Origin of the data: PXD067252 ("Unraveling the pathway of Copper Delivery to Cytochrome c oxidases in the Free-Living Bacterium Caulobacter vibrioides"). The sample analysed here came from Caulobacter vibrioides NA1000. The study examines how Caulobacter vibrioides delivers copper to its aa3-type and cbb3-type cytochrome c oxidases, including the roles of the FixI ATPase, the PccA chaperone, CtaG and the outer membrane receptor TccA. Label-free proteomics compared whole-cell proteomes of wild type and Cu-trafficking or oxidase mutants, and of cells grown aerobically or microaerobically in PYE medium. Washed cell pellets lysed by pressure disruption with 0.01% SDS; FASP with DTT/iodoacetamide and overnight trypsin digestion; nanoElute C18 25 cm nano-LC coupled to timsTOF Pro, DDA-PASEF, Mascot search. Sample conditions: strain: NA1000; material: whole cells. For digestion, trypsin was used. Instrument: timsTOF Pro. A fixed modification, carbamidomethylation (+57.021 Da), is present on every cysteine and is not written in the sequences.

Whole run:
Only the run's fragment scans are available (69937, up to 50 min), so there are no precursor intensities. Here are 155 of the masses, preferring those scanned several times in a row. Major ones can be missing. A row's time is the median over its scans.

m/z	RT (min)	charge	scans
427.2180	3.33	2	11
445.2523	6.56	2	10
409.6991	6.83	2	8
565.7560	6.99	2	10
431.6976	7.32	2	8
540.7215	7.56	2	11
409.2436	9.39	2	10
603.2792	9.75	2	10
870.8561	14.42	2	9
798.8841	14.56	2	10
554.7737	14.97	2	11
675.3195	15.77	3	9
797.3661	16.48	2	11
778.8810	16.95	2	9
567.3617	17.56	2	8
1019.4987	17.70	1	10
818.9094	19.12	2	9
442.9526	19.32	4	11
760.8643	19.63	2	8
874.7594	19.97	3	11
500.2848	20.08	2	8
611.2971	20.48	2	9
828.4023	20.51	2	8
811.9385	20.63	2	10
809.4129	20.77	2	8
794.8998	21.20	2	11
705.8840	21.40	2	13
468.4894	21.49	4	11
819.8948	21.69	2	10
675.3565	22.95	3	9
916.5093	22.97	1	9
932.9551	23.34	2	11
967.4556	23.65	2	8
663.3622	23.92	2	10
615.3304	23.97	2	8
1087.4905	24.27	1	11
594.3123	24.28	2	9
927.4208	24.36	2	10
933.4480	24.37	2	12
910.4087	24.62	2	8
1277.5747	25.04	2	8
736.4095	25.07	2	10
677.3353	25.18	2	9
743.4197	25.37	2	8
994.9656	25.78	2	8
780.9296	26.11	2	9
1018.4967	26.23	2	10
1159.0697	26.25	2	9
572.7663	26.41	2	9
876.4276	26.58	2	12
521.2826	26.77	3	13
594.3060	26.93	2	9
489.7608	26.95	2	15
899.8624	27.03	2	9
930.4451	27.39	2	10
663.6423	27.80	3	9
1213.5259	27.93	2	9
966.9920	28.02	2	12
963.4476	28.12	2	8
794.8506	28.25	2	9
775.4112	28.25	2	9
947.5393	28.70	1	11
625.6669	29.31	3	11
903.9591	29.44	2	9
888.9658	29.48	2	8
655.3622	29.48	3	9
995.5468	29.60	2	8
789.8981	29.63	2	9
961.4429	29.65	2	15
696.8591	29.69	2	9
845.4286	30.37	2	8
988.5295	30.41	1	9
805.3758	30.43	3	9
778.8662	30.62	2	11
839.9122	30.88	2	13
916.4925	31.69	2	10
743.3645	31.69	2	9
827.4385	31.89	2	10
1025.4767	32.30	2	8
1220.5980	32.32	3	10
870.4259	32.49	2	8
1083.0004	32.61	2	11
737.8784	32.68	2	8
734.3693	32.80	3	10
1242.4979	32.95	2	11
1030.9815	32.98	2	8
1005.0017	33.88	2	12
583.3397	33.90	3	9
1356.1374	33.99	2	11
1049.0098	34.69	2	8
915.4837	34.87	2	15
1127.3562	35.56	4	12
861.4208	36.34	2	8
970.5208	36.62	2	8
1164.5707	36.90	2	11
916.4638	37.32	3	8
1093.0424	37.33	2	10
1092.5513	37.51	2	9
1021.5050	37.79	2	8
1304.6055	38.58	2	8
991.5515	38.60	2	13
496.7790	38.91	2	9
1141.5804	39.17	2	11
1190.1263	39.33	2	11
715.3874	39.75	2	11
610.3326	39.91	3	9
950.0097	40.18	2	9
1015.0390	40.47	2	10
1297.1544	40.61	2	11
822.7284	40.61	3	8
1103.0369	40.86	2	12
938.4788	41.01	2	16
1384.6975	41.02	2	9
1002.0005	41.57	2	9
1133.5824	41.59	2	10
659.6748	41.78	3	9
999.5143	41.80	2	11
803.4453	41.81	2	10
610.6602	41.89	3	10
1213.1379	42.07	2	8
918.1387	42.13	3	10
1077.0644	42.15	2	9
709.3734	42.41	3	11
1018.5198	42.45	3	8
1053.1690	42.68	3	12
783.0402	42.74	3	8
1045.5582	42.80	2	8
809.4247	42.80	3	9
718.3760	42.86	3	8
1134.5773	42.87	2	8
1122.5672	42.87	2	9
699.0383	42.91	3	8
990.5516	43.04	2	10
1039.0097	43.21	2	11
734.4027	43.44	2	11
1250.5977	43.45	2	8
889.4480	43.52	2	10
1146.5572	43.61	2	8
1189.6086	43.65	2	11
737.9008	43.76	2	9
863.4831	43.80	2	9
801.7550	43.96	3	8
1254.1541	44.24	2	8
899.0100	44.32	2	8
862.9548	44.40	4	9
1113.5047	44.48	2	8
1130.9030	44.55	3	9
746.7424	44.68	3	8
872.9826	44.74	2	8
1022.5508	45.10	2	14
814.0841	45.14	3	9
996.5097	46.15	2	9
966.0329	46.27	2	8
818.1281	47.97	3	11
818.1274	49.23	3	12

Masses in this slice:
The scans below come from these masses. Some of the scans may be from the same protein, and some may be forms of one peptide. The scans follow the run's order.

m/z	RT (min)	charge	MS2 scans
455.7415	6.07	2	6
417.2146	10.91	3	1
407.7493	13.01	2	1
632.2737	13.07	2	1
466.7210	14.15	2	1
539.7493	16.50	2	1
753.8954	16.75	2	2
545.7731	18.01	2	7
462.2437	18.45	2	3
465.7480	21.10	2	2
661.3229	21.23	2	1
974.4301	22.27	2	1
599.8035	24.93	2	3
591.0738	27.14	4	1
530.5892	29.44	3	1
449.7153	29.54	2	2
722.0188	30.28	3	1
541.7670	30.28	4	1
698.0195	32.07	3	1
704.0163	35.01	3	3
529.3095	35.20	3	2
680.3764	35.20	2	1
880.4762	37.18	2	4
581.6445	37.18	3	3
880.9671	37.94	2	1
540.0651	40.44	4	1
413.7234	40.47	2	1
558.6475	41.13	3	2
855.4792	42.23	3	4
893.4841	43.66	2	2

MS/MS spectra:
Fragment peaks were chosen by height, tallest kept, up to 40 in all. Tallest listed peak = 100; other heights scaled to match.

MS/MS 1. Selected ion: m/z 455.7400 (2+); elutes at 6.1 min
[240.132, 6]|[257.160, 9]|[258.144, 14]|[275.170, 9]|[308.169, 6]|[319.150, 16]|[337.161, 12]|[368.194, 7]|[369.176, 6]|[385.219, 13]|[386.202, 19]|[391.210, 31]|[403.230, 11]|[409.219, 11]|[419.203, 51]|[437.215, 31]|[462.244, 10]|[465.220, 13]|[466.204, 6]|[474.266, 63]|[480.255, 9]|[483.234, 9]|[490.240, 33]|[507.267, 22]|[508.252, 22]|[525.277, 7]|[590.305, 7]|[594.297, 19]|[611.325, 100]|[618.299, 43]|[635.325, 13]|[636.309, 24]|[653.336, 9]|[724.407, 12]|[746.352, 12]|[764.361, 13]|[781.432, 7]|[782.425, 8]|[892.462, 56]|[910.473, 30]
Peak identities: y2+ +QK at 275.170; y3+ +Q at 403.230; y4+ +A at 474.266; y5+ +H at 611.325; y6+ +I at 724.407; y7+ +G at 781.432; b4+ at 437.215; b5+ +A at 508.252; b6+ +Q at 636.309; b7+ +Q at 764.361; y2-H2O+ at 257.160; y2-NH3+ at 258.144; y3-H2O+ at 385.219; y3-NH3+ at 386.202; y5-NH3+ at 594.297; b4-H2O+ at 419.203; b5-H2O+ at 490.240; b6-H2O+ at 618.299; b7-H2O+ at 746.352; a4+ at 409.219; a5+ at 480.255; precursor+ at 910.473; GIH internal at 308.169; HAQ internal at 337.161; HAQQ internal at 465.220
Peptide matches:
1. EGIHAQQK [confident]
Protein: Alpha-S1-casein (CSN1S1, P02662, Bos taurus), a common contaminant

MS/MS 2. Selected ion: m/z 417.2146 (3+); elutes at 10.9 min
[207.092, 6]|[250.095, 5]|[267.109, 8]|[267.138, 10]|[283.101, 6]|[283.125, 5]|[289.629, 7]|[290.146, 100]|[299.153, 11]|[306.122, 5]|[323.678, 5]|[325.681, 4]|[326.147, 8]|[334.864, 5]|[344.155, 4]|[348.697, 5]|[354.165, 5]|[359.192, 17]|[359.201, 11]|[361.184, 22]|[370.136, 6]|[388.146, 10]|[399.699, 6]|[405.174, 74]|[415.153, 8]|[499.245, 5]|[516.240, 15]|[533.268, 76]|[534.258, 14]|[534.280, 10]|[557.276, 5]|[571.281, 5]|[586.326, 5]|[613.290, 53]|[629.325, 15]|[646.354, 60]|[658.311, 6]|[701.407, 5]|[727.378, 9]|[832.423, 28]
Peak identities: -
Peptide matches: unknown

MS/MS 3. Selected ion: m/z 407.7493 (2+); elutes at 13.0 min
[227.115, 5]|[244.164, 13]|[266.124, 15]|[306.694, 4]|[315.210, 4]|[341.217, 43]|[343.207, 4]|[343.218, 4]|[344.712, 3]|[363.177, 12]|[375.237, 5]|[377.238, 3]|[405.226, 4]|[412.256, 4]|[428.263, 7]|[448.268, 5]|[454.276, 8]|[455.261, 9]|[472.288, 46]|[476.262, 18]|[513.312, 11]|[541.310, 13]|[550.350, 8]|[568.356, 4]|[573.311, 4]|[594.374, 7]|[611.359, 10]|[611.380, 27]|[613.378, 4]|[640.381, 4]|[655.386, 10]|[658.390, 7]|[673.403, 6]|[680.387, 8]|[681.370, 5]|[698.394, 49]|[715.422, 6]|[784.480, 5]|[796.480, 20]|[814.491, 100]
Peak identities: y3+ +TVR at 375.237; y4+ +P at 472.288; y6+ +SR at 715.422; b3+ +VSR at 343.207; b5+ +PT at 541.310; b6+ +V at 640.381; y4-H2O+ at 454.276; y4-NH3+ at 455.261; y5-NH3+ at 611.359; y6-NH3+ at 698.394; a3+ at 315.210; a5+ at 513.312; precursor+ at 814.491
Peptide matches:
1. VSRPTVR [fairly confident]
Protein: GntR-family transcriptional regulator (CCNA_01037, A0A0H3C702)

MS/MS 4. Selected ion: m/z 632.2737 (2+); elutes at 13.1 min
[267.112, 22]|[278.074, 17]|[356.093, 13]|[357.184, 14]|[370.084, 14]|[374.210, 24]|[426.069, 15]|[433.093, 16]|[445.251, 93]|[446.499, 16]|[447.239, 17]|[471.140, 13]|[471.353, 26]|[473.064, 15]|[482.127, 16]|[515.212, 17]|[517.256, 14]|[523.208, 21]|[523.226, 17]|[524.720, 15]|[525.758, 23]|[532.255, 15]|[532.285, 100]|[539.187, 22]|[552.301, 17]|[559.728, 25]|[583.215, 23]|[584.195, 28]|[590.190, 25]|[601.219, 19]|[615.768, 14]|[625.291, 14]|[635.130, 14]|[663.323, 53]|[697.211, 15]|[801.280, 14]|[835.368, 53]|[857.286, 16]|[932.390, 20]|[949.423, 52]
Peak identities: y3+ +AQR at 374.210; y4+ +A at 445.251; y5+ +S at 532.285; y6+ +M at 663.323; y8+ +GD at 835.368; y9+ +N at 949.423; b6+ at 601.219; y3-NH3+ at 357.184; y9-NH3+ at 932.390; y10-H2O++ at 523.226; b6-H2O+ at 583.215; b6-NH3+ at 584.195; b8-H2O+ at 801.280
Peptide matches:
1. EANNGDMSAAQR [confident]
Protein: Acylamino-acid-releasing enzyme (CCNA_01100, A0A0H3C6H0)

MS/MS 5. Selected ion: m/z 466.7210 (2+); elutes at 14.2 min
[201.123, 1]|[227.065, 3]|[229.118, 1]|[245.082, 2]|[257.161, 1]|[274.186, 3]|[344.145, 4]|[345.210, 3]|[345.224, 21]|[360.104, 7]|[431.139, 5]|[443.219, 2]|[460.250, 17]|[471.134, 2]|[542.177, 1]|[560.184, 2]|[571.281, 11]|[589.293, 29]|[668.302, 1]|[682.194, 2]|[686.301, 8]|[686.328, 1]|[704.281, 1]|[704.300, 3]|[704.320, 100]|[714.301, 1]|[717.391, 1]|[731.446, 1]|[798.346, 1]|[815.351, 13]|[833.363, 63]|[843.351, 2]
Peak identities: y2+ +VR at 274.186; y3+ +A at 345.224; y4+ +D at 460.250; y5+ +E at 589.293; y6+ +D at 704.320; y7+ +E at 833.363; b2+ +VE at 229.118; b3+ +D at 344.145; y2-NH3+ at 257.161; y5-H2O+ at 571.281; y7-H2O+ at 815.351; a2+ at 201.123; DED internal at 360.104; DEDA internal at 431.139
Peptide matches:
1. VEDEDAVR [confident]
Protein: histidine kinase (cckA, A0A0H3C8Q4)

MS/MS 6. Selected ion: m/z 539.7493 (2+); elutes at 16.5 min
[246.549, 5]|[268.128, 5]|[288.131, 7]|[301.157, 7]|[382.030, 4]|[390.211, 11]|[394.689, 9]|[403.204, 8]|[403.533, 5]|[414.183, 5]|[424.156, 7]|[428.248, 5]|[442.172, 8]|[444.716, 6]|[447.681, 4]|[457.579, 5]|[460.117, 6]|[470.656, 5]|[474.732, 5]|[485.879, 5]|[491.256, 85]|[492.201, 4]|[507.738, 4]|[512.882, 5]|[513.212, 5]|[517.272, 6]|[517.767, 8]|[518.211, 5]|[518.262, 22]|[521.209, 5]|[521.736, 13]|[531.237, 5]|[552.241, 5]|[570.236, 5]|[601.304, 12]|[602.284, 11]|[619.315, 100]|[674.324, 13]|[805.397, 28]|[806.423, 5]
Peak identities: y3+ +QSR at 390.211; y4+ +T at 491.256; y5+ +Q at 619.315; y6+ +W at 805.397; y6++ at 403.204; y5-H2O+ at 601.304; y5-NH3+ at 602.284; y5-H2O++ at 301.157; y6-NH3++ at 394.689; y7-H2O++ at 444.716; b4-H2O+ at 442.172; b5-H2O+ at 570.236; precursor-NH3++ at 531.237
Peptide matches:
1. DGTWQTQSR [confident]
Protein: GDP-mannose pyrophosphatase (CCNA_03645, A0A0H3CFI3)

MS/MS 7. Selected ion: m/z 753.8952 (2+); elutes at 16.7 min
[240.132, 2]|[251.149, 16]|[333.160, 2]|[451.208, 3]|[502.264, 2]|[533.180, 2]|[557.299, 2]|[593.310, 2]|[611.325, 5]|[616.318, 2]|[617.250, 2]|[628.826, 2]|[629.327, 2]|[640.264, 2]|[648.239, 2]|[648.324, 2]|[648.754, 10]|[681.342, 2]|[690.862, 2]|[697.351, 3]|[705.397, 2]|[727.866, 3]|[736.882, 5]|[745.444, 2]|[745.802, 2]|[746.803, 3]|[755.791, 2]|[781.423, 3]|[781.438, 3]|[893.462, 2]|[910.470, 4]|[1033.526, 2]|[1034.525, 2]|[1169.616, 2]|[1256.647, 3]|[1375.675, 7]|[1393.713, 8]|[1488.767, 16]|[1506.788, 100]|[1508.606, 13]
Relative to scan 1, the neutral mass is about 596.31 Da heavier. Recurring here: that scan's y5+ and y7+. Moved by the same mass: that scan's b4+ to 1033.526 (b9+ here).
Peak identities: y5+ at 611.325; y7+ +GI at 781.438; y8+ +E at 910.470; y10+ +MK at 1169.616; y11+ +S at 1256.647; y11++ at 628.826; y12+ +H at 1393.713; y12++ at 697.351; b2+ +LH at 251.149; b9+ at 1033.526; y8-NH3+ at 893.462; y12-H2O+ at 1375.675; b4-H2O+ at 451.208; precursor+ at 1506.788; y11++ isotope at 629.327; b9+ isotope at 1034.525
Peptide matches:
1. LHSMKEGIHAQQK [confident]
Protein: Alpha-S1-casein (CSN1S1, P02662, Bos taurus), a common contaminant

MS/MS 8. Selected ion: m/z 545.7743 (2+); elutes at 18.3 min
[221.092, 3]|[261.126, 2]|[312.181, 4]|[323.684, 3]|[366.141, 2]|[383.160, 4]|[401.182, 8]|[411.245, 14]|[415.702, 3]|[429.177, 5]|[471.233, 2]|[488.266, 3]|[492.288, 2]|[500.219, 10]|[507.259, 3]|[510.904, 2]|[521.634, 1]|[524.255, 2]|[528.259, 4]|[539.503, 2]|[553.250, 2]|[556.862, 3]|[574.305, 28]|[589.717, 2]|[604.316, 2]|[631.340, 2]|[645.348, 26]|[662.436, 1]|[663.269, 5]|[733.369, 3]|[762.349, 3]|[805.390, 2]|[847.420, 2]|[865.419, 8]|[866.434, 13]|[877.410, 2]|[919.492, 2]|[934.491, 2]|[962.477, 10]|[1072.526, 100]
Peak identities: y2+ +HR at 312.181; y3+ +V at 411.245; y4+ +Y at 574.305; y5+ +A at 645.348; y7+ +GY at 865.419; y8+ +P at 962.477; b4-NH3+ at 429.177; b5-NH3+ at 500.219; b6-NH3+ at 663.269; b7-NH3+ at 762.349; AYVH internal at 471.233
Peptide matches:
1. QPGYAYVHR [confident]
Protein: Bleomycin resistance protein (CCNA_02988, A0A0H3CC16)

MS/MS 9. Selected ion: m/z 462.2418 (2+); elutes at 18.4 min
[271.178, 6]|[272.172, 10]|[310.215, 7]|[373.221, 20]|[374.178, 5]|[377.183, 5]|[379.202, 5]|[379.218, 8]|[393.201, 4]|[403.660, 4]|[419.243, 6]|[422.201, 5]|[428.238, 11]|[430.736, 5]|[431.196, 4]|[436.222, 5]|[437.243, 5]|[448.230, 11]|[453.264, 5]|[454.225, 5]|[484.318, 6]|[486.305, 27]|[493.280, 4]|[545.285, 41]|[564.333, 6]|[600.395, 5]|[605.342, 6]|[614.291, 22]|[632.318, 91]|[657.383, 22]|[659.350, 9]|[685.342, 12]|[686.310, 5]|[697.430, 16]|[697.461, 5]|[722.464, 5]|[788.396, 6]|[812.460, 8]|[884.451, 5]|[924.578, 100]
Peak identities: y3+ +LCR at 448.230; y4+ +P at 545.285; y5+ +S at 632.318; b3+ +YKS at 379.202
Peptide matches:
1. YKSPLCR [leaning]
Protein: GntR-family transcriptional regulator (CCNA_01037, A0A0H3C702), if the peptide is right

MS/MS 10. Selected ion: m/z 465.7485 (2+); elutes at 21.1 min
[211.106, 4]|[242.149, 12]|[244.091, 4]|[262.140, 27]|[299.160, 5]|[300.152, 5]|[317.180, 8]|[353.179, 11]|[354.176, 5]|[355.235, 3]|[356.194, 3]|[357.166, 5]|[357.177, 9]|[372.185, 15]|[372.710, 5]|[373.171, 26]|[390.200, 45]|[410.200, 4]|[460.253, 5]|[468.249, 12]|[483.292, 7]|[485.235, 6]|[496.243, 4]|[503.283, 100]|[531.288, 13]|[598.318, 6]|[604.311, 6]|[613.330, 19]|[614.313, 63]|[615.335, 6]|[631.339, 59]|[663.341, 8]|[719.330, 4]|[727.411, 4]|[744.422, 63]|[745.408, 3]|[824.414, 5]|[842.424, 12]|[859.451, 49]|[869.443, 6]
Peak identities: y2+ +DK at 262.140; y3+ +Q at 390.200; y4+ +L at 503.283; y5+ +Q at 631.339; y6+ +L at 744.422; y6++ at 372.710; y7+ +D at 859.451; b3+ +ADL at 300.152; y3-H2O+ at 372.185; y3-NH3+ at 373.171; y5-H2O+ at 613.330; y5-NH3+ at 614.313; y6-NH3+ at 727.411; y7-NH3+ at 842.424; b4-H2O+ at 410.200; LQ internal at 242.149; QD internal at 244.091; LQL internal at 355.235; DLQ internal at 357.177; LQLQ internal at 483.292; QLQD internal at 485.235
Peptide matches:
1. ADLQLQDK [confident]
Protein: histidine kinase (cckA, A0A0H3C8Q4)

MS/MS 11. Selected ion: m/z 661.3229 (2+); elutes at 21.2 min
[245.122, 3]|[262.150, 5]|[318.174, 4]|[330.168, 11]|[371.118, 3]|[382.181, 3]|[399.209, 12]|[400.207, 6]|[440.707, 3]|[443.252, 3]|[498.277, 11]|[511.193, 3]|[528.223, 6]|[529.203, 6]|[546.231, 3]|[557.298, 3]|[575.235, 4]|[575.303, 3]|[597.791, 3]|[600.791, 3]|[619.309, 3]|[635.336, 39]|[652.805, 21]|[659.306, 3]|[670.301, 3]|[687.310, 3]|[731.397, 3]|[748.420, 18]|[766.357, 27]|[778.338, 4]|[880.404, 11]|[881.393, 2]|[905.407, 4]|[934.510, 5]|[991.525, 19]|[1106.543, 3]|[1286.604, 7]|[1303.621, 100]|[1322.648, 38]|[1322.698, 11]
Peak identities: y2+ +SR at 262.150; y3+ +H at 399.209; y4+ +V at 498.277; y5+ +H at 635.336; y5++ at 318.174; y6+ +I at 748.420; y7+ +W at 934.510; y8+ +G at 991.525; y9+ +D at 1106.543; b6+ at 687.310; y2-NH3+ at 245.122; y3-NH3+ at 382.181; y6-NH3+ at 731.397; b4-NH3+ at 371.118; precursor-NH3++ at 652.805
Peptide matches:
1. QSDGWIHVHSR [confident]
Protein: histidine kinase (cckA, A0A0H3C8Q4)

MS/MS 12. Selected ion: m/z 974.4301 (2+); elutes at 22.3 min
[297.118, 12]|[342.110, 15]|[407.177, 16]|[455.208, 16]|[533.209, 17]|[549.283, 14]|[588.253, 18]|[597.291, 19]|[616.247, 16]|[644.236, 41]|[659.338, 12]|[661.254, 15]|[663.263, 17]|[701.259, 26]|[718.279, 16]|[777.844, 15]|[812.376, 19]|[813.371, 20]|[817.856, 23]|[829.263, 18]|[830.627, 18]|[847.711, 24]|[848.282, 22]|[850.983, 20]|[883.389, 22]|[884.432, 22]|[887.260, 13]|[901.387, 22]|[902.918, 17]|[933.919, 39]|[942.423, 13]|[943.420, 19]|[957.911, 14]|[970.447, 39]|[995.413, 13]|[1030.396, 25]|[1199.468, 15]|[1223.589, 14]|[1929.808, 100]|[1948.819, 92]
Peak identities: y5+ at 597.291; y8+ +GGT at 812.376; y10+ +SA at 970.447; y16++ at 817.856; b6+ at 661.254; b7+ +G at 718.279; y13-CH4SO+ at 1223.589; y18-H2O++ at 901.387; b3-NH3+ at 297.118; b6-NH3+ at 644.236; b7-NH3+ at 701.259; b8-NH3+ at 848.282; precursor-CH4SO++ at 942.423
Peptide matches:
1. QGQM[Oxidation]AEGM[Oxidation]LSAGGTDYTAK [fairly confident]
Protein: histidine kinase (cckA, A0A0H3C8Q4)

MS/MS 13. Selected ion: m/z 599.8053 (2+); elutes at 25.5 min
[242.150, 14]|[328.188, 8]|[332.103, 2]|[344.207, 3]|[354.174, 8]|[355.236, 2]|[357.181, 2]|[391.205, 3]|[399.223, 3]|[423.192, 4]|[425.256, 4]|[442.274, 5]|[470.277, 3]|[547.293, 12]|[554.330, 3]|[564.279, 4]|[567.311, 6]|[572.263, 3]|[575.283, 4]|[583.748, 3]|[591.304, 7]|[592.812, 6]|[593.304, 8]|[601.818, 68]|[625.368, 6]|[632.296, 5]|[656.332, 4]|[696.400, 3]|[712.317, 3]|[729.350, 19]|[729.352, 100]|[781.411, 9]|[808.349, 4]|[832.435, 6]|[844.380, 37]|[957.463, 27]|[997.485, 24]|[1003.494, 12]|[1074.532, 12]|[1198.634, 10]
Peak identities: y5+ at 575.283; y6+ +G at 632.296; y7+ +P at 729.352; y8+ +D at 844.380; y9+ +I at 957.463; y11++ +AV at 564.279; b3+ +AAV at 242.150; b4+ +I at 355.236; b6+ +DP at 567.311; y7-NH3+ at 712.317; precursor-NH3++ at 591.304; VID internal at 328.188; AVID internal at 399.223
Peptide matches:
1. AAVIDPGGEVDR [confident]
Protein: Zn-dependent hydrolase, glyoxalase II family (CCNA_01241, A0A0H3C7G9)

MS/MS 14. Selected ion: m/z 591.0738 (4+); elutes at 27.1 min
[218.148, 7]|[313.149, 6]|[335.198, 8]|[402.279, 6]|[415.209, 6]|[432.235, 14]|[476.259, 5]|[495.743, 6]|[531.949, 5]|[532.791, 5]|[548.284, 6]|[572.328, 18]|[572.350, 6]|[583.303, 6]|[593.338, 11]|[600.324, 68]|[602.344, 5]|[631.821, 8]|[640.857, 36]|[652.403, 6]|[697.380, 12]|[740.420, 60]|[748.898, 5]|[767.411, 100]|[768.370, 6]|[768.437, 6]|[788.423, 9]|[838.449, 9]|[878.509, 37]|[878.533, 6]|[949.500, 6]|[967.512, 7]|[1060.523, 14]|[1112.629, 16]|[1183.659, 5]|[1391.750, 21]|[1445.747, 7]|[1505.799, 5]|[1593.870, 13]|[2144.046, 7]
Peak identities: -
Peptide matches: unassigned
Seems to contain ions of: FQRPAPAPSQPAPHPEHLAIAK (4+, m/z 590.82): y2+ at 218.148; b3+ at 432.235; b5+ at 600.324; b6+ at 697.380; y8+ at 878.509; y11+ at 1183.659

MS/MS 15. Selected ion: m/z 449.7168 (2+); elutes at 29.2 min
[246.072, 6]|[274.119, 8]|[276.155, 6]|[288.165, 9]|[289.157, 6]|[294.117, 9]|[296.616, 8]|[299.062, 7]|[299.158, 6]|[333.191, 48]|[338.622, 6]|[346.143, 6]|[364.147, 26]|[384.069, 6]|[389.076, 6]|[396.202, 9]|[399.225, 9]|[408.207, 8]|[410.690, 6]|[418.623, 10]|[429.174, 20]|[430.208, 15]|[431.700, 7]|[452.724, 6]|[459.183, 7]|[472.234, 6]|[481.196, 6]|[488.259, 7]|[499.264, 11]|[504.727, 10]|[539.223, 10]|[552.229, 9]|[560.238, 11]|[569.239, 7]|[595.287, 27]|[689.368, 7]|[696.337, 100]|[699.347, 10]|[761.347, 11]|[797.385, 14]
Peak identities: y2+ +WK at 333.191; y4+ +FD at 595.287; y5+ +T at 696.337; y6+ +T at 797.385; y3-H2O+ at 430.208; a3+ at 276.155; TFD internal at 364.147
Peptide matches:
1. TTTFDWK [confident]
Protein: GDP-mannose pyrophosphatase (CCNA_03645, A0A0H3CFI3)

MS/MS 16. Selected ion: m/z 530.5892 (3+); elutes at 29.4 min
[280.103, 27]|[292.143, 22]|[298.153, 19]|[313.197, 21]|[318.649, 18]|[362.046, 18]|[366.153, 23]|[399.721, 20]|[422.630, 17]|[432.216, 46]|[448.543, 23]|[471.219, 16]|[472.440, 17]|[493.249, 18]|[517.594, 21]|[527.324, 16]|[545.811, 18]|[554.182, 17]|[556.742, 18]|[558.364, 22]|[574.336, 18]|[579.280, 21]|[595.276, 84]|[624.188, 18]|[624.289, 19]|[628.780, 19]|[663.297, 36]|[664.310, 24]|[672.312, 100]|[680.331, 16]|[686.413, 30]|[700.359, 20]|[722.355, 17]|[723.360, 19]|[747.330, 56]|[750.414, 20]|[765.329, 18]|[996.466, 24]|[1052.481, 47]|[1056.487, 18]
Peak identities: y4+ at 432.216; y5+ +F at 579.280; y6+ +T at 680.331; y10+ at 1052.481; y11++ +H at 595.276; y13++ +PG at 672.312; y13+++ at 448.543; b6++ at 298.153; y6-NH3+ at 663.297
Peptide matches:
1. FVPGHGPMSTFGAER [confident]
Protein: Zn-dependent hydrolase, glyoxalase II family (CCNA_01241, A0A0H3C7G9)

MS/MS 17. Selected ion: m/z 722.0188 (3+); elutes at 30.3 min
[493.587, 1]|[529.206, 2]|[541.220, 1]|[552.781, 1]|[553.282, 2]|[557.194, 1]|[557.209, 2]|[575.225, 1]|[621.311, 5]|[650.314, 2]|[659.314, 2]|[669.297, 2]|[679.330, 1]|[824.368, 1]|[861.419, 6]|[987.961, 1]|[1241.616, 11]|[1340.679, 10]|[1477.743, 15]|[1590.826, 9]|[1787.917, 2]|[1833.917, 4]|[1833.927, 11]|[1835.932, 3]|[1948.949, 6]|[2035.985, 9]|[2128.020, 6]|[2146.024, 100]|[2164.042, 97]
Relative to scan 11, this peptide measures about 842.40 Da heavier. Moved by the same mass: that scan's y3+ to 1241.616 (y11+ here), y4+ to 1340.679 (y12+ here), y5+ to 1477.743 (y13+ here), y6+ to 1590.826 (y14+ here), y8+ to 1833.927 (y16+ here).
Peak identities: y8+ at 861.419; y10++ +SR at 552.781; y11+ +H at 1241.616; y11++ at 621.311; y12+ +V at 1340.679; y13+ +H at 1477.743; y14+ +I at 1590.826; y16+ +GW at 1833.927; y17+ +D at 1948.949; y18+ +S at 2035.985; y18+++ at 679.330; b7+ at 824.368; b5-NH3+ at 557.194; b6-H2O+ at 669.297; precursor+ at 2164.042
Peptide matches:
1. QSDGWIHVHSRPNEGAAFR [confident]
Protein: histidine kinase (cckA, A0A0H3C8Q4)

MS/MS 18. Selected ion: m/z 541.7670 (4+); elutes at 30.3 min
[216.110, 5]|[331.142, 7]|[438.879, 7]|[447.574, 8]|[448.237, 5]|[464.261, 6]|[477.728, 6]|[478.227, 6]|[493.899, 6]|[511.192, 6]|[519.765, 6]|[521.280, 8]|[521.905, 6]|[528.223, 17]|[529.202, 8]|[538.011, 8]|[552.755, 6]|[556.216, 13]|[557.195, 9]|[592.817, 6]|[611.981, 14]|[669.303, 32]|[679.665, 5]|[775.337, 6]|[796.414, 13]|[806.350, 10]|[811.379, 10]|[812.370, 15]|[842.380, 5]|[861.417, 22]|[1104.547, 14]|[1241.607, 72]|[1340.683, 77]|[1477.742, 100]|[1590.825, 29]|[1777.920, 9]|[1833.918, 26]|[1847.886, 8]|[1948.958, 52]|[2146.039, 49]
The same neutral mass as scan 17, in a different charge state and at about the same time. The peaks in common include scan 17's y8+, y11+, y12+, y13+, y14+, y16+ and y17+.
Peak identities: y4+ at 464.261; y5+ +G at 521.280; y8+ +PNE at 861.417; y10+ +SR at 1104.547; y11+ +H at 1241.607; y12+ +V at 1340.683; y12+++ at 447.574; y13+ +H at 1477.742; y14+ +I at 1590.825; y16+ +GW at 1833.918; y16+++ at 611.981; y17+ +D at 1948.958; b5-H2O+ at 556.216; b5-NH3+ at 557.195; b6-H2O+ at 669.303; b7-H2O+ at 806.350; b15-NH3++ at 842.380
Peptide matches:
1. QSDGWIHVHSRPNEGAAFR [confident]
Protein: histidine kinase (cckA, A0A0H3C8Q4)

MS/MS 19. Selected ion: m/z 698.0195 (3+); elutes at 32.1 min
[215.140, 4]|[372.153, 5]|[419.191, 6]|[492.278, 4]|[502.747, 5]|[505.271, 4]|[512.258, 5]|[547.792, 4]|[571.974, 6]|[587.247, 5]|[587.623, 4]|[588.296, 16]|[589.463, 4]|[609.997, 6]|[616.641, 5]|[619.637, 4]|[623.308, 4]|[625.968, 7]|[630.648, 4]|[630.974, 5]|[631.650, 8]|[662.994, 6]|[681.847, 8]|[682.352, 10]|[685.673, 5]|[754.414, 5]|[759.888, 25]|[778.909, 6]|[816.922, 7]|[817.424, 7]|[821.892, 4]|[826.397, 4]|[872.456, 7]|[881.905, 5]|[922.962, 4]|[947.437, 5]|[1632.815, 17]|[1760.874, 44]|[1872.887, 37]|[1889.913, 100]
Peak identities: -
Peptide matches: unknown

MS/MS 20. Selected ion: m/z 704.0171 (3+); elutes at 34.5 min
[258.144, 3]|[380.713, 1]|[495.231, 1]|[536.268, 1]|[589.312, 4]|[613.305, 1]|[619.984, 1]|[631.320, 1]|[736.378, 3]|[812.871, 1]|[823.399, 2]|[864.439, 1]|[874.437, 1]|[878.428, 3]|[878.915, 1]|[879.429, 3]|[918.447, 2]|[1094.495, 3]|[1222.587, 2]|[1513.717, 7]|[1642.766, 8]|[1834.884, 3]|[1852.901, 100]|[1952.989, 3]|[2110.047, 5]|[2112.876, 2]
Peak identities: y4+ at 589.312; y5+ +F at 736.378; y6+ +Q at 864.439; y8+ +DD at 1094.495; y9+ +K at 1222.587; y12+ +GPH at 1513.717; y13+ +E at 1642.766; y14++ +I at 878.428; y15+ +P at 1852.901; b3+ +TGV at 258.144; y15-H2O+ at 1834.884; y15-NH3++ at 918.447; precursor+ at 2110.047; PIEGPH internal at 631.320
Peptide matches:
1. TGVPIEGPHKDDQFWIDR [confident]
Protein: Zn-dependent hydrolase, glyoxalase II family (CCNA_01241, A0A0H3C7G9)

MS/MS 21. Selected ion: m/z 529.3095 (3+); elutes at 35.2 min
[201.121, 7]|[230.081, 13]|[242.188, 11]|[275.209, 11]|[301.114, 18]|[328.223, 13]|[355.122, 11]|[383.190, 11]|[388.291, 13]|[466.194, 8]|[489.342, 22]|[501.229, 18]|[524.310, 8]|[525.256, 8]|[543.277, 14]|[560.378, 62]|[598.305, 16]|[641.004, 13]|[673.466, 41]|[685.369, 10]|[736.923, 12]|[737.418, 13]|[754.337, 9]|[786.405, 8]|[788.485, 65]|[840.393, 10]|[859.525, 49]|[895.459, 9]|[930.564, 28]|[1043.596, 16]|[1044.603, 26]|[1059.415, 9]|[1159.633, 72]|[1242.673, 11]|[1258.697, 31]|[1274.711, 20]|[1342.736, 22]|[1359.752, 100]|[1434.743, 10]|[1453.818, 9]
Peak identities: y2+ +KK at 275.209; y3+ +L at 388.291; y4+ +T at 489.342; y5+ +A at 560.378; y6+ +L at 673.466; y7+ +D at 788.485; y8+ +A at 859.525; y9+ +A at 930.564; y10+ +N at 1044.603; y11+ +D at 1159.633; y12+ +V at 1258.697; y13+ +T at 1359.752; y14++ +L at 736.923; b3+ +ILT at 328.223; y13-NH3+ at 1342.736; b5-H2O+ at 524.310; b9-H2O+ at 895.459; LK internal at 242.188; DNA internal at 301.114; y14++ isotope at 737.418
Peptide matches:
1. ILTVDNAADLATLKK [confident]
Protein: Peptide deformylase (def, B8GYE3)

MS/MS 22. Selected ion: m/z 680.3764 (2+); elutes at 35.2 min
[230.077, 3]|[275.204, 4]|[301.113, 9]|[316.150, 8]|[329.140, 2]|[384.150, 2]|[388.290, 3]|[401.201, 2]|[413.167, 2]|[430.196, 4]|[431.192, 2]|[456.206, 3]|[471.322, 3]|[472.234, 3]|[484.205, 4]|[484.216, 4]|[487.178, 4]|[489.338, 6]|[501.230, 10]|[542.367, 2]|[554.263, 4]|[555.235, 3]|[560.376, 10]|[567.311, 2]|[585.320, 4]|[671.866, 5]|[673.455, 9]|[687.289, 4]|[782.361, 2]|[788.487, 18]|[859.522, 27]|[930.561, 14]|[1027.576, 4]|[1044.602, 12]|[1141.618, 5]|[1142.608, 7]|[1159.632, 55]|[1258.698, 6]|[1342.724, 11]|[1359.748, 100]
Relative to scan 21, this peptide measures about 226.17 Da lighter. Shared peaks include that scan's y5+, y6+, y7+, y8+, y9+, y10+, y11+ and y12+.
Peak identities: y2+ +KK at 275.204; y3+ +L at 388.290; y4+ +T at 489.338; y5+ +A at 560.376; y6+ +L at 673.455; y7+ +D at 788.487; y8+ +A at 859.522; y9+ +A at 930.561; y10+ +N at 1044.602; y11+ +D at 1159.632; y12+ +V at 1258.698; b3+ +TVD at 316.150; b4+ +N at 430.196; b5+ +A at 501.230; b7+ +AD at 687.289; y5-H2O+ at 542.367; y10-NH3+ at 1027.576; y11-H2O+ at 1141.618; y11-NH3+ at 1142.608; b4-NH3+ at 413.167; b5-NH3+ at 484.205; b6-NH3+ at 555.235; b8-H2O+ at 782.361; precursor-NH3++ at 671.866; precursor+ at 1359.748; DN internal at 230.077; DNA internal at 301.113; DLAT internal at 401.201
Peptide matches:
1. TVDNAADLATLKK [confident]
Protein: Peptide deformylase (def, B8GYE3)

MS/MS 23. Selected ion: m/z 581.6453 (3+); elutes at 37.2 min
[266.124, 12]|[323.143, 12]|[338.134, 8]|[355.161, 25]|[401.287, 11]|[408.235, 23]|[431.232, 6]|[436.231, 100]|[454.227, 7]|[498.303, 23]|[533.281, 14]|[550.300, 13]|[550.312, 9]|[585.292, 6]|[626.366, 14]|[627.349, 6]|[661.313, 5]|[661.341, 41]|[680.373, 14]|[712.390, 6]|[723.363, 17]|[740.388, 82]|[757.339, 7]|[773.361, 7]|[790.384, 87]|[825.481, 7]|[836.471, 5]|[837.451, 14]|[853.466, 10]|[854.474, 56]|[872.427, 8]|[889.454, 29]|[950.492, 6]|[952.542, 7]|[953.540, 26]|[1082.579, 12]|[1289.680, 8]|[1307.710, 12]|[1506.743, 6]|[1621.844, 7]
Peak identities: y3+ +LLR at 401.287; y4+ +N[Ammonia-loss] at 498.303; y5+ +E at 627.349; y7+ +LN at 854.474; y8+ +V at 953.540; y9+ +E at 1082.579; b2+ +HQ at 266.124; b3+ +G at 323.143; b4+ +L at 436.231; b5+ +P at 533.281; b6+ +Q at 661.341; b7+ +E at 790.384; b8+ +V at 889.454; y7-H2O+ at 836.471; y7-NH3+ at 837.451; y11-H2O+ at 1289.680; b7-NH3+ at 773.361; b8-NH3+ at 872.427; a4+ at 408.235; PQE internal at 355.161; PQEV internal at 454.227
Peptide matches:
1. HQGLPQEVLNEN[Ammonia-loss]LLR [leaning]
2. HQGLPQEVLN[Ammonia-loss]ENLLR [doubtful]
The site of the modification is ambiguous.
Protein: Alpha-S1-casein (CSN1S1, P02662, Bos taurus), a common contaminant, if the peptide is right

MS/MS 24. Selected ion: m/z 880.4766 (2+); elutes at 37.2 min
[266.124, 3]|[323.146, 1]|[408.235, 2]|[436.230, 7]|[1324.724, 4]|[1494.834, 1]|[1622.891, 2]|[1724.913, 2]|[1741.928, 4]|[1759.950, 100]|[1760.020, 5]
Peak identities: y11+ at 1324.724; y13+ +GL at 1494.834; y14+ +Q at 1622.891; b2+ +HQ at 266.124; b3+ +G at 323.146; b4+ +L at 436.230; a4+ at 408.235; precursor+ at 1759.950
Peptide matches:
1. HQGLPQEVLNENLLR [fairly confident]
Protein: Alpha-S1-casein (CSN1S1, P02662, Bos taurus), a common contaminant

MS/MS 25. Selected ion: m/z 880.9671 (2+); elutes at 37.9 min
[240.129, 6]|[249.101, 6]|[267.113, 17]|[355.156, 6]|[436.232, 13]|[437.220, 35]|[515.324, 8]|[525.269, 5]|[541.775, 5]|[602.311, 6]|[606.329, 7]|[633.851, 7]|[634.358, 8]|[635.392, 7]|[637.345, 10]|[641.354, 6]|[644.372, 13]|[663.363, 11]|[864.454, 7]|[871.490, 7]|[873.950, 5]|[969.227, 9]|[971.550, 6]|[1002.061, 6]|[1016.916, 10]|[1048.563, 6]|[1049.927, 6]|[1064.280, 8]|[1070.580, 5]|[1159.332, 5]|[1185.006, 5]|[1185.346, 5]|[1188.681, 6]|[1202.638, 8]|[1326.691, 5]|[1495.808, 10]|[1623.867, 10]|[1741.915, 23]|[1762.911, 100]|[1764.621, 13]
Against scan 24, this peptide measures about 0.98 Da heavier. The peaks in common include scan 24's b4+. Shifted by that mass: scan 24's y13+ to 1495.808, y14+ to 1623.867.
Peak identities: y4+ at 515.324; y5+ +E at 644.372; y8+ +VLN[Deamidated] at 971.550; y13+ at 1495.808; y14+ +Q at 1623.867; b4+ at 436.232; b2-NH3+ at 249.101
Peptide matches:
1. HQGLPQEVLN[Deamidated]ENLLR [leaning]
Protein: Alpha-S1-casein (CSN1S1, P02662, Bos taurus), a common contaminant, if the peptide is right

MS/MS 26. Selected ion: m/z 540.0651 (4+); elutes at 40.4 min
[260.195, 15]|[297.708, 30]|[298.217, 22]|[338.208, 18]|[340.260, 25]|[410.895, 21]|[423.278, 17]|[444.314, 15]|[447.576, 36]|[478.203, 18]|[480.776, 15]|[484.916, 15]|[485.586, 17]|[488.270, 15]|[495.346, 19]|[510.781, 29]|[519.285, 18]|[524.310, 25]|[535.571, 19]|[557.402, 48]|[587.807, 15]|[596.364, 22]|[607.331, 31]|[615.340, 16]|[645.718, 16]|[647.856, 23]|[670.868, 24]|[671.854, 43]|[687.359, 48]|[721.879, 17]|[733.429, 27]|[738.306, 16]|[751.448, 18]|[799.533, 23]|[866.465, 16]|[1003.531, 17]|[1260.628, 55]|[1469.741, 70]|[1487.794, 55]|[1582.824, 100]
Peak identities: y2+ +LK at 260.195; y4+ +LA at 444.314; y5+ +L at 557.402; y7+ +EI at 799.533; y11++ at 647.856; b11+++ at 410.895; y9-NH3++ at 524.310; b7-NH3+ at 733.429; b8-H2O++ at 423.278; b9-H2O++ at 480.776; b11-NH3++ at 607.331; b12-H2O++ at 670.868; b13-H2O+ at 1469.741; b14-H2O+ at 1582.824; precursor-H2O++++ at 535.571; ILL internal at 340.260
Peptide matches:
1. QVGVRPLIDDHQEILLALK [fairly confident]
Protein: GntR-family transcriptional regulator (CCNA_01037, A0A0H3C702)

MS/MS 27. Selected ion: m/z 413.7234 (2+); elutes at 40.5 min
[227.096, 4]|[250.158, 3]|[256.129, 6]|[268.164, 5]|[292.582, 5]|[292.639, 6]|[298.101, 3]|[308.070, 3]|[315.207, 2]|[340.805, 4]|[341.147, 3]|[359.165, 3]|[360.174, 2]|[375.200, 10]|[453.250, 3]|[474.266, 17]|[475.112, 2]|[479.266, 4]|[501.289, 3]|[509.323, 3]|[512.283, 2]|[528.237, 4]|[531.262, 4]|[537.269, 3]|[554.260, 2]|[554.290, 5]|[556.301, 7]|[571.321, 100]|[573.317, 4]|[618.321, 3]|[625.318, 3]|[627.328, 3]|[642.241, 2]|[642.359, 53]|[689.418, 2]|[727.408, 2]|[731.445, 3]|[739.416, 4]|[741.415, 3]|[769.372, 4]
Peak identities: y3+ +AER at 375.200; y4+ +V at 474.266; y5+ +P at 571.321; y6+ +A at 642.359; y7+ +P at 739.416; b3+ +SPA at 256.129; y5-NH3+ at 554.290; APV internal at 268.164
Peptide matches:
1. SPAPVAER [confident]
Protein: histidine kinase (cckA, A0A0H3C8Q4)

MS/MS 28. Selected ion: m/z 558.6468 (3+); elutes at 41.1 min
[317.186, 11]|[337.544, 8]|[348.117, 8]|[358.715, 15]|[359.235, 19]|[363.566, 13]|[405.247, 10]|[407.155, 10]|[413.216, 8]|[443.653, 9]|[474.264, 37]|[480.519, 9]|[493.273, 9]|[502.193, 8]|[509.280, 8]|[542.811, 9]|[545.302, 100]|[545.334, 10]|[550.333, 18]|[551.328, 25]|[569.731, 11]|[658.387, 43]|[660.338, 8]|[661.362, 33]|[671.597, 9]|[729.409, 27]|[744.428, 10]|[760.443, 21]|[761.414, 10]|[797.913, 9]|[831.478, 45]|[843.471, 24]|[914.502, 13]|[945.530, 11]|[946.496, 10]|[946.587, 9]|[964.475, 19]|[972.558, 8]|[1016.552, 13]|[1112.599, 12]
Peak identities: y3+ +AIR at 359.235; y4+ +D at 474.264; y5+ +A at 545.302; y6+ +I at 658.387; y8+ +NA at 843.471; y9+ +A at 914.502; b3+ +KLY at 405.247; b5+ +QQ at 661.362; b6+ +V at 760.443; b7+ +A at 831.478; b8+ +N at 945.530; b9+ +A at 1016.552; b10-NH3+ at 1112.599; QVAN internal at 413.216
Peptide matches:
1. KLYQQVANAIADAIR [confident]
Protein: GntR-family transcriptional regulator (CCNA_01037, A0A0H3C702)

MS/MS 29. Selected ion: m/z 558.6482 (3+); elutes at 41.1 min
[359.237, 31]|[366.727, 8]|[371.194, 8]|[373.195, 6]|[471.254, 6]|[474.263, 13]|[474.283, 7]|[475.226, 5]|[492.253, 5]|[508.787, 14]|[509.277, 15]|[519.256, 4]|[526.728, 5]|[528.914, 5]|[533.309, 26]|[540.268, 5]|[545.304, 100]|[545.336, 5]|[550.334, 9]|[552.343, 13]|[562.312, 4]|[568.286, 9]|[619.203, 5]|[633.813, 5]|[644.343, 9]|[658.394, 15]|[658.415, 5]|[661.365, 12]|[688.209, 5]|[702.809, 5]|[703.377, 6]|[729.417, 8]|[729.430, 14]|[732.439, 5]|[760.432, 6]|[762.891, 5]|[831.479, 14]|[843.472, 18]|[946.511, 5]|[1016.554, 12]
The same precursor as scan 28 and at about the same time. The peaks in common include that scan's b6+, b7+, b9+, y3+, y4+, y5+, y6+ and y8+.
Peak identities: y3+ +AIR at 359.237; y4+ +D at 474.263; y5+ +A at 545.304; y6+ +I at 658.394; y7+ +A at 729.430; y8+ +N at 843.472; b4+ at 533.309; b5+ +Q at 661.365; b6+ +V at 760.432; b7+ +A at 831.479; b9+ +NA at 1016.554; b9++ at 508.787; y11-H2O++ at 562.312; b5-NH3+ at 644.343; a6+ at 732.439; AIAD internal at 371.194; YQQV internal at 519.256
Peptide matches:
1. KLYQQVANAIADAIR [confident]
Protein: GntR-family transcriptional regulator (CCNA_01037, A0A0H3C702)

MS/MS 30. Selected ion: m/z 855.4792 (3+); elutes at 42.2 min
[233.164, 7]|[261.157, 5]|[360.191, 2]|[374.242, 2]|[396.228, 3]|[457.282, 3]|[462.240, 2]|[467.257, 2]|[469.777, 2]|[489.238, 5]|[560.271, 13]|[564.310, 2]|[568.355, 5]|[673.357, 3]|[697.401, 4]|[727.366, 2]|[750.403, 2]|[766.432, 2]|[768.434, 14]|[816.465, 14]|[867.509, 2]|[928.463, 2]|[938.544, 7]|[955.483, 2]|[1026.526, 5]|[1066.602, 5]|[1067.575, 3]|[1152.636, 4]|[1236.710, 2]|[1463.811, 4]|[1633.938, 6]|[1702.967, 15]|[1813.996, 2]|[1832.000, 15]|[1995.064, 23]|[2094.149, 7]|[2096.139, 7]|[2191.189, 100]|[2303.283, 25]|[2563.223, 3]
Peak identities: y5+ at 568.355; y6+ +E at 697.401; y7+ +A at 768.434; y8+ +V at 867.509; y9+ +A at 938.544; y9++ at 469.777; y10+ +Q at 1066.602; y12+ +AV at 1236.710; y15+ +GAV at 1463.811; y17++ +PA at 816.465; y18+ +A at 1702.967; y19+ +E at 1832.000; y20+ +Y at 1995.064; y22+ +PV at 2191.189; y23++ +L at 1152.636; b2+ +IF at 261.157; b3+ +L at 374.242; b21+ at 2094.149; y19-H2O+ at 1813.996; a2+ at 233.164; PVY internal at 360.191; FLPV internal at 457.282; PVYE internal at 489.238; PVYEA internal at 560.271
Peptide matches:
1. IFLPVYEAPAGAVAVQAVAEPAKPR [confident]
Protein: histidine kinase (cckA, A0A0H3C8Q4)

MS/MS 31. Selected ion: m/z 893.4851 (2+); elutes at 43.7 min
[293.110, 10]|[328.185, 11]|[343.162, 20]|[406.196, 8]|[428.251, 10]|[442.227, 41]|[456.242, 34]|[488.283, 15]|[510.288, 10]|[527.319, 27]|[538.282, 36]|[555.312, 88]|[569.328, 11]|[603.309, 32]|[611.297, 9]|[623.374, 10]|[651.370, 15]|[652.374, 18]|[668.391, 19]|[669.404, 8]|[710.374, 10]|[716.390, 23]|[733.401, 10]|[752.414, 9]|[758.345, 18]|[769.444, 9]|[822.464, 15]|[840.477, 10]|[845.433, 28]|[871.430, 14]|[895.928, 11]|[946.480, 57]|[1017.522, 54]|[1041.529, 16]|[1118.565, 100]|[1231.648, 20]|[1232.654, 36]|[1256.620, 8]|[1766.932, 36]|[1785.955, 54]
Peak identities: y4+ at 488.283; y5+ +D at 603.309; y6+ +I at 716.390; y7+ +E at 845.433; y8+ +T at 946.480; y9+ +A at 1017.522; y10+ +T at 1118.565; y11+ +L at 1231.648; b3+ +VID at 328.185; b4+ +N at 442.227; b5+ +L at 555.312; b6+ +L at 668.391; b7+ +T at 769.444; b8+ +A at 840.477; b5-NH3+ at 538.282; b6-NH3+ at 651.370; b7-NH3+ at 752.414; b8-H2O+ at 822.464; a5+ at 527.319; precursor+ at 1785.955; IDN internal at 343.162; IDNL internal at 456.242
Peptide matches:
1. VIDNLLTATEIDALER [confident]
Protein: GntR-family transcriptional regulator (CCNA_01037, A0A0H3C702)

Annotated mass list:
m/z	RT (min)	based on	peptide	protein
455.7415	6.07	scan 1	EGIHAQQK	CSN1S1 of Bos taurus, a contaminant
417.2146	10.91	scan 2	unlabelled	-
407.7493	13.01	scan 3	VSRPTVR	GntR-family transcriptional regulator (A0A0H3C702)
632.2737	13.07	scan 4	EANNGDMSAAQR	Acylamino-acid-releasing enzyme (A0A0H3C6H0)
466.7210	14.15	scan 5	VEDEDAVR	cckA
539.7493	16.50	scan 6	DGTWQTQSR	GDP-mannose pyrophosphatase (A0A0H3CFI3)
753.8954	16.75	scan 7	LHSMKEGIHAQQK	CSN1S1 of Bos taurus, a contaminant
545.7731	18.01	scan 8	QPGYAYVHR	Bleomycin resistance protein (A0A0H3CC16)
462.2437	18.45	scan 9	YKSPLCR (uncertain)	GntR-family transcriptional regulator (A0A0H3C702), if the peptide is right
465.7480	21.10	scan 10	ADLQLQDK	cckA
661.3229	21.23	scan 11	QSDGWIHVHSR	cckA
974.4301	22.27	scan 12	QGQM[Oxidation]AEGM[Oxidation]LSAGGTDYTAK	cckA
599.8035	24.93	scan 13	AAVIDPGGEVDR	Zn-dependent hydrolase, glyoxalase II family (A0A0H3C7G9)
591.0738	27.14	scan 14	unlabelled	-
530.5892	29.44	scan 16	FVPGHGPMSTFGAER	Zn-dependent hydrolase, glyoxalase II family (A0A0H3C7G9)
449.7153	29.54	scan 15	TTTFDWK	GDP-mannose pyrophosphatase (A0A0H3CFI3)
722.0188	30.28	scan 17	QSDGWIHVHSRPNEGAAFR	cckA
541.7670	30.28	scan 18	QSDGWIHVHSRPNEGAAFR	cckA
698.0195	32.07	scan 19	unlabelled	-
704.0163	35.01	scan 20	TGVPIEGPHKDDQFWIDR	Zn-dependent hydrolase, glyoxalase II family (A0A0H3C7G9)
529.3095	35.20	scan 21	ILTVDNAADLATLKK	def
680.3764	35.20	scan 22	TVDNAADLATLKK	def
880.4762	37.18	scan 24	HQGLPQEVLNENLLR	CSN1S1 of Bos taurus, a contaminant
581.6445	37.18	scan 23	HQGLPQEVLNEN[Ammonia-loss]LLR (uncertain)	CSN1S1 of Bos taurus, a contaminant, if the peptide is right
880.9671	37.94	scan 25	HQGLPQEVLN[Deamidated]ENLLR (uncertain)	CSN1S1 of Bos taurus, a contaminant, if the peptide is right
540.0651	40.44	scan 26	QVGVRPLIDDHQEILLALK	GntR-family transcriptional regulator (A0A0H3C702)
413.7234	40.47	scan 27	SPAPVAER	cckA
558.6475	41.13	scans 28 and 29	KLYQQVANAIADAIR	GntR-family transcriptional regulator (A0A0H3C702)
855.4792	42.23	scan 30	IFLPVYEAPAGAVAVQAVAEPAKPR	cckA
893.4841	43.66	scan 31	VIDNLLTATEIDALER	GntR-family transcriptional regulator (A0A0H3C702)

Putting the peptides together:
- Scans 1, 7 and 24: 3 peptides of Alpha-S1-casein (CSN1S1, P02662, Bos taurus), a common contaminant. These scans cover residues 23-37 and 135-147 of its 214 residues. Scans 23 and 25 may belong here too.
- Scans 3, 26, 28, 29 and 31: 4 peptides of GntR-family transcriptional regulator (CCNA_01037, A0A0H3C702). These scans cover residues 10-24, 46-52, 184-202 and 220-235 of its 253 residues. Scan 9 may belong here too.
- Scans 5, 10, 11, 12, 17, 18, 27 and 30: 7 peptides of histidine kinase (cckA, A0A0H3C8Q4). These scans cover residues 2-9, 137-155, 182-189, 519-562 and 576-583 of its 691 residues.
- Scans 6 and 15: 2 peptides of GDP-mannose pyrophosphatase (CCNA_03645, A0A0H3CFI3). These scans cover residues 24-30 and 33-41 of its 195 residues.
- Scans 13, 16 and 20: 3 peptides of Zn-dependent hydrolase, glyoxalase II family (CCNA_01241, A0A0H3C7G9). These scans cover residues 32-43, 78-95 and 194-208 of its 238 residues.
- Scans 21 and 22: 2 peptides of Peptide deformylase (def, B8GYE3). These scans cover residues 6-20 of its 173 residues.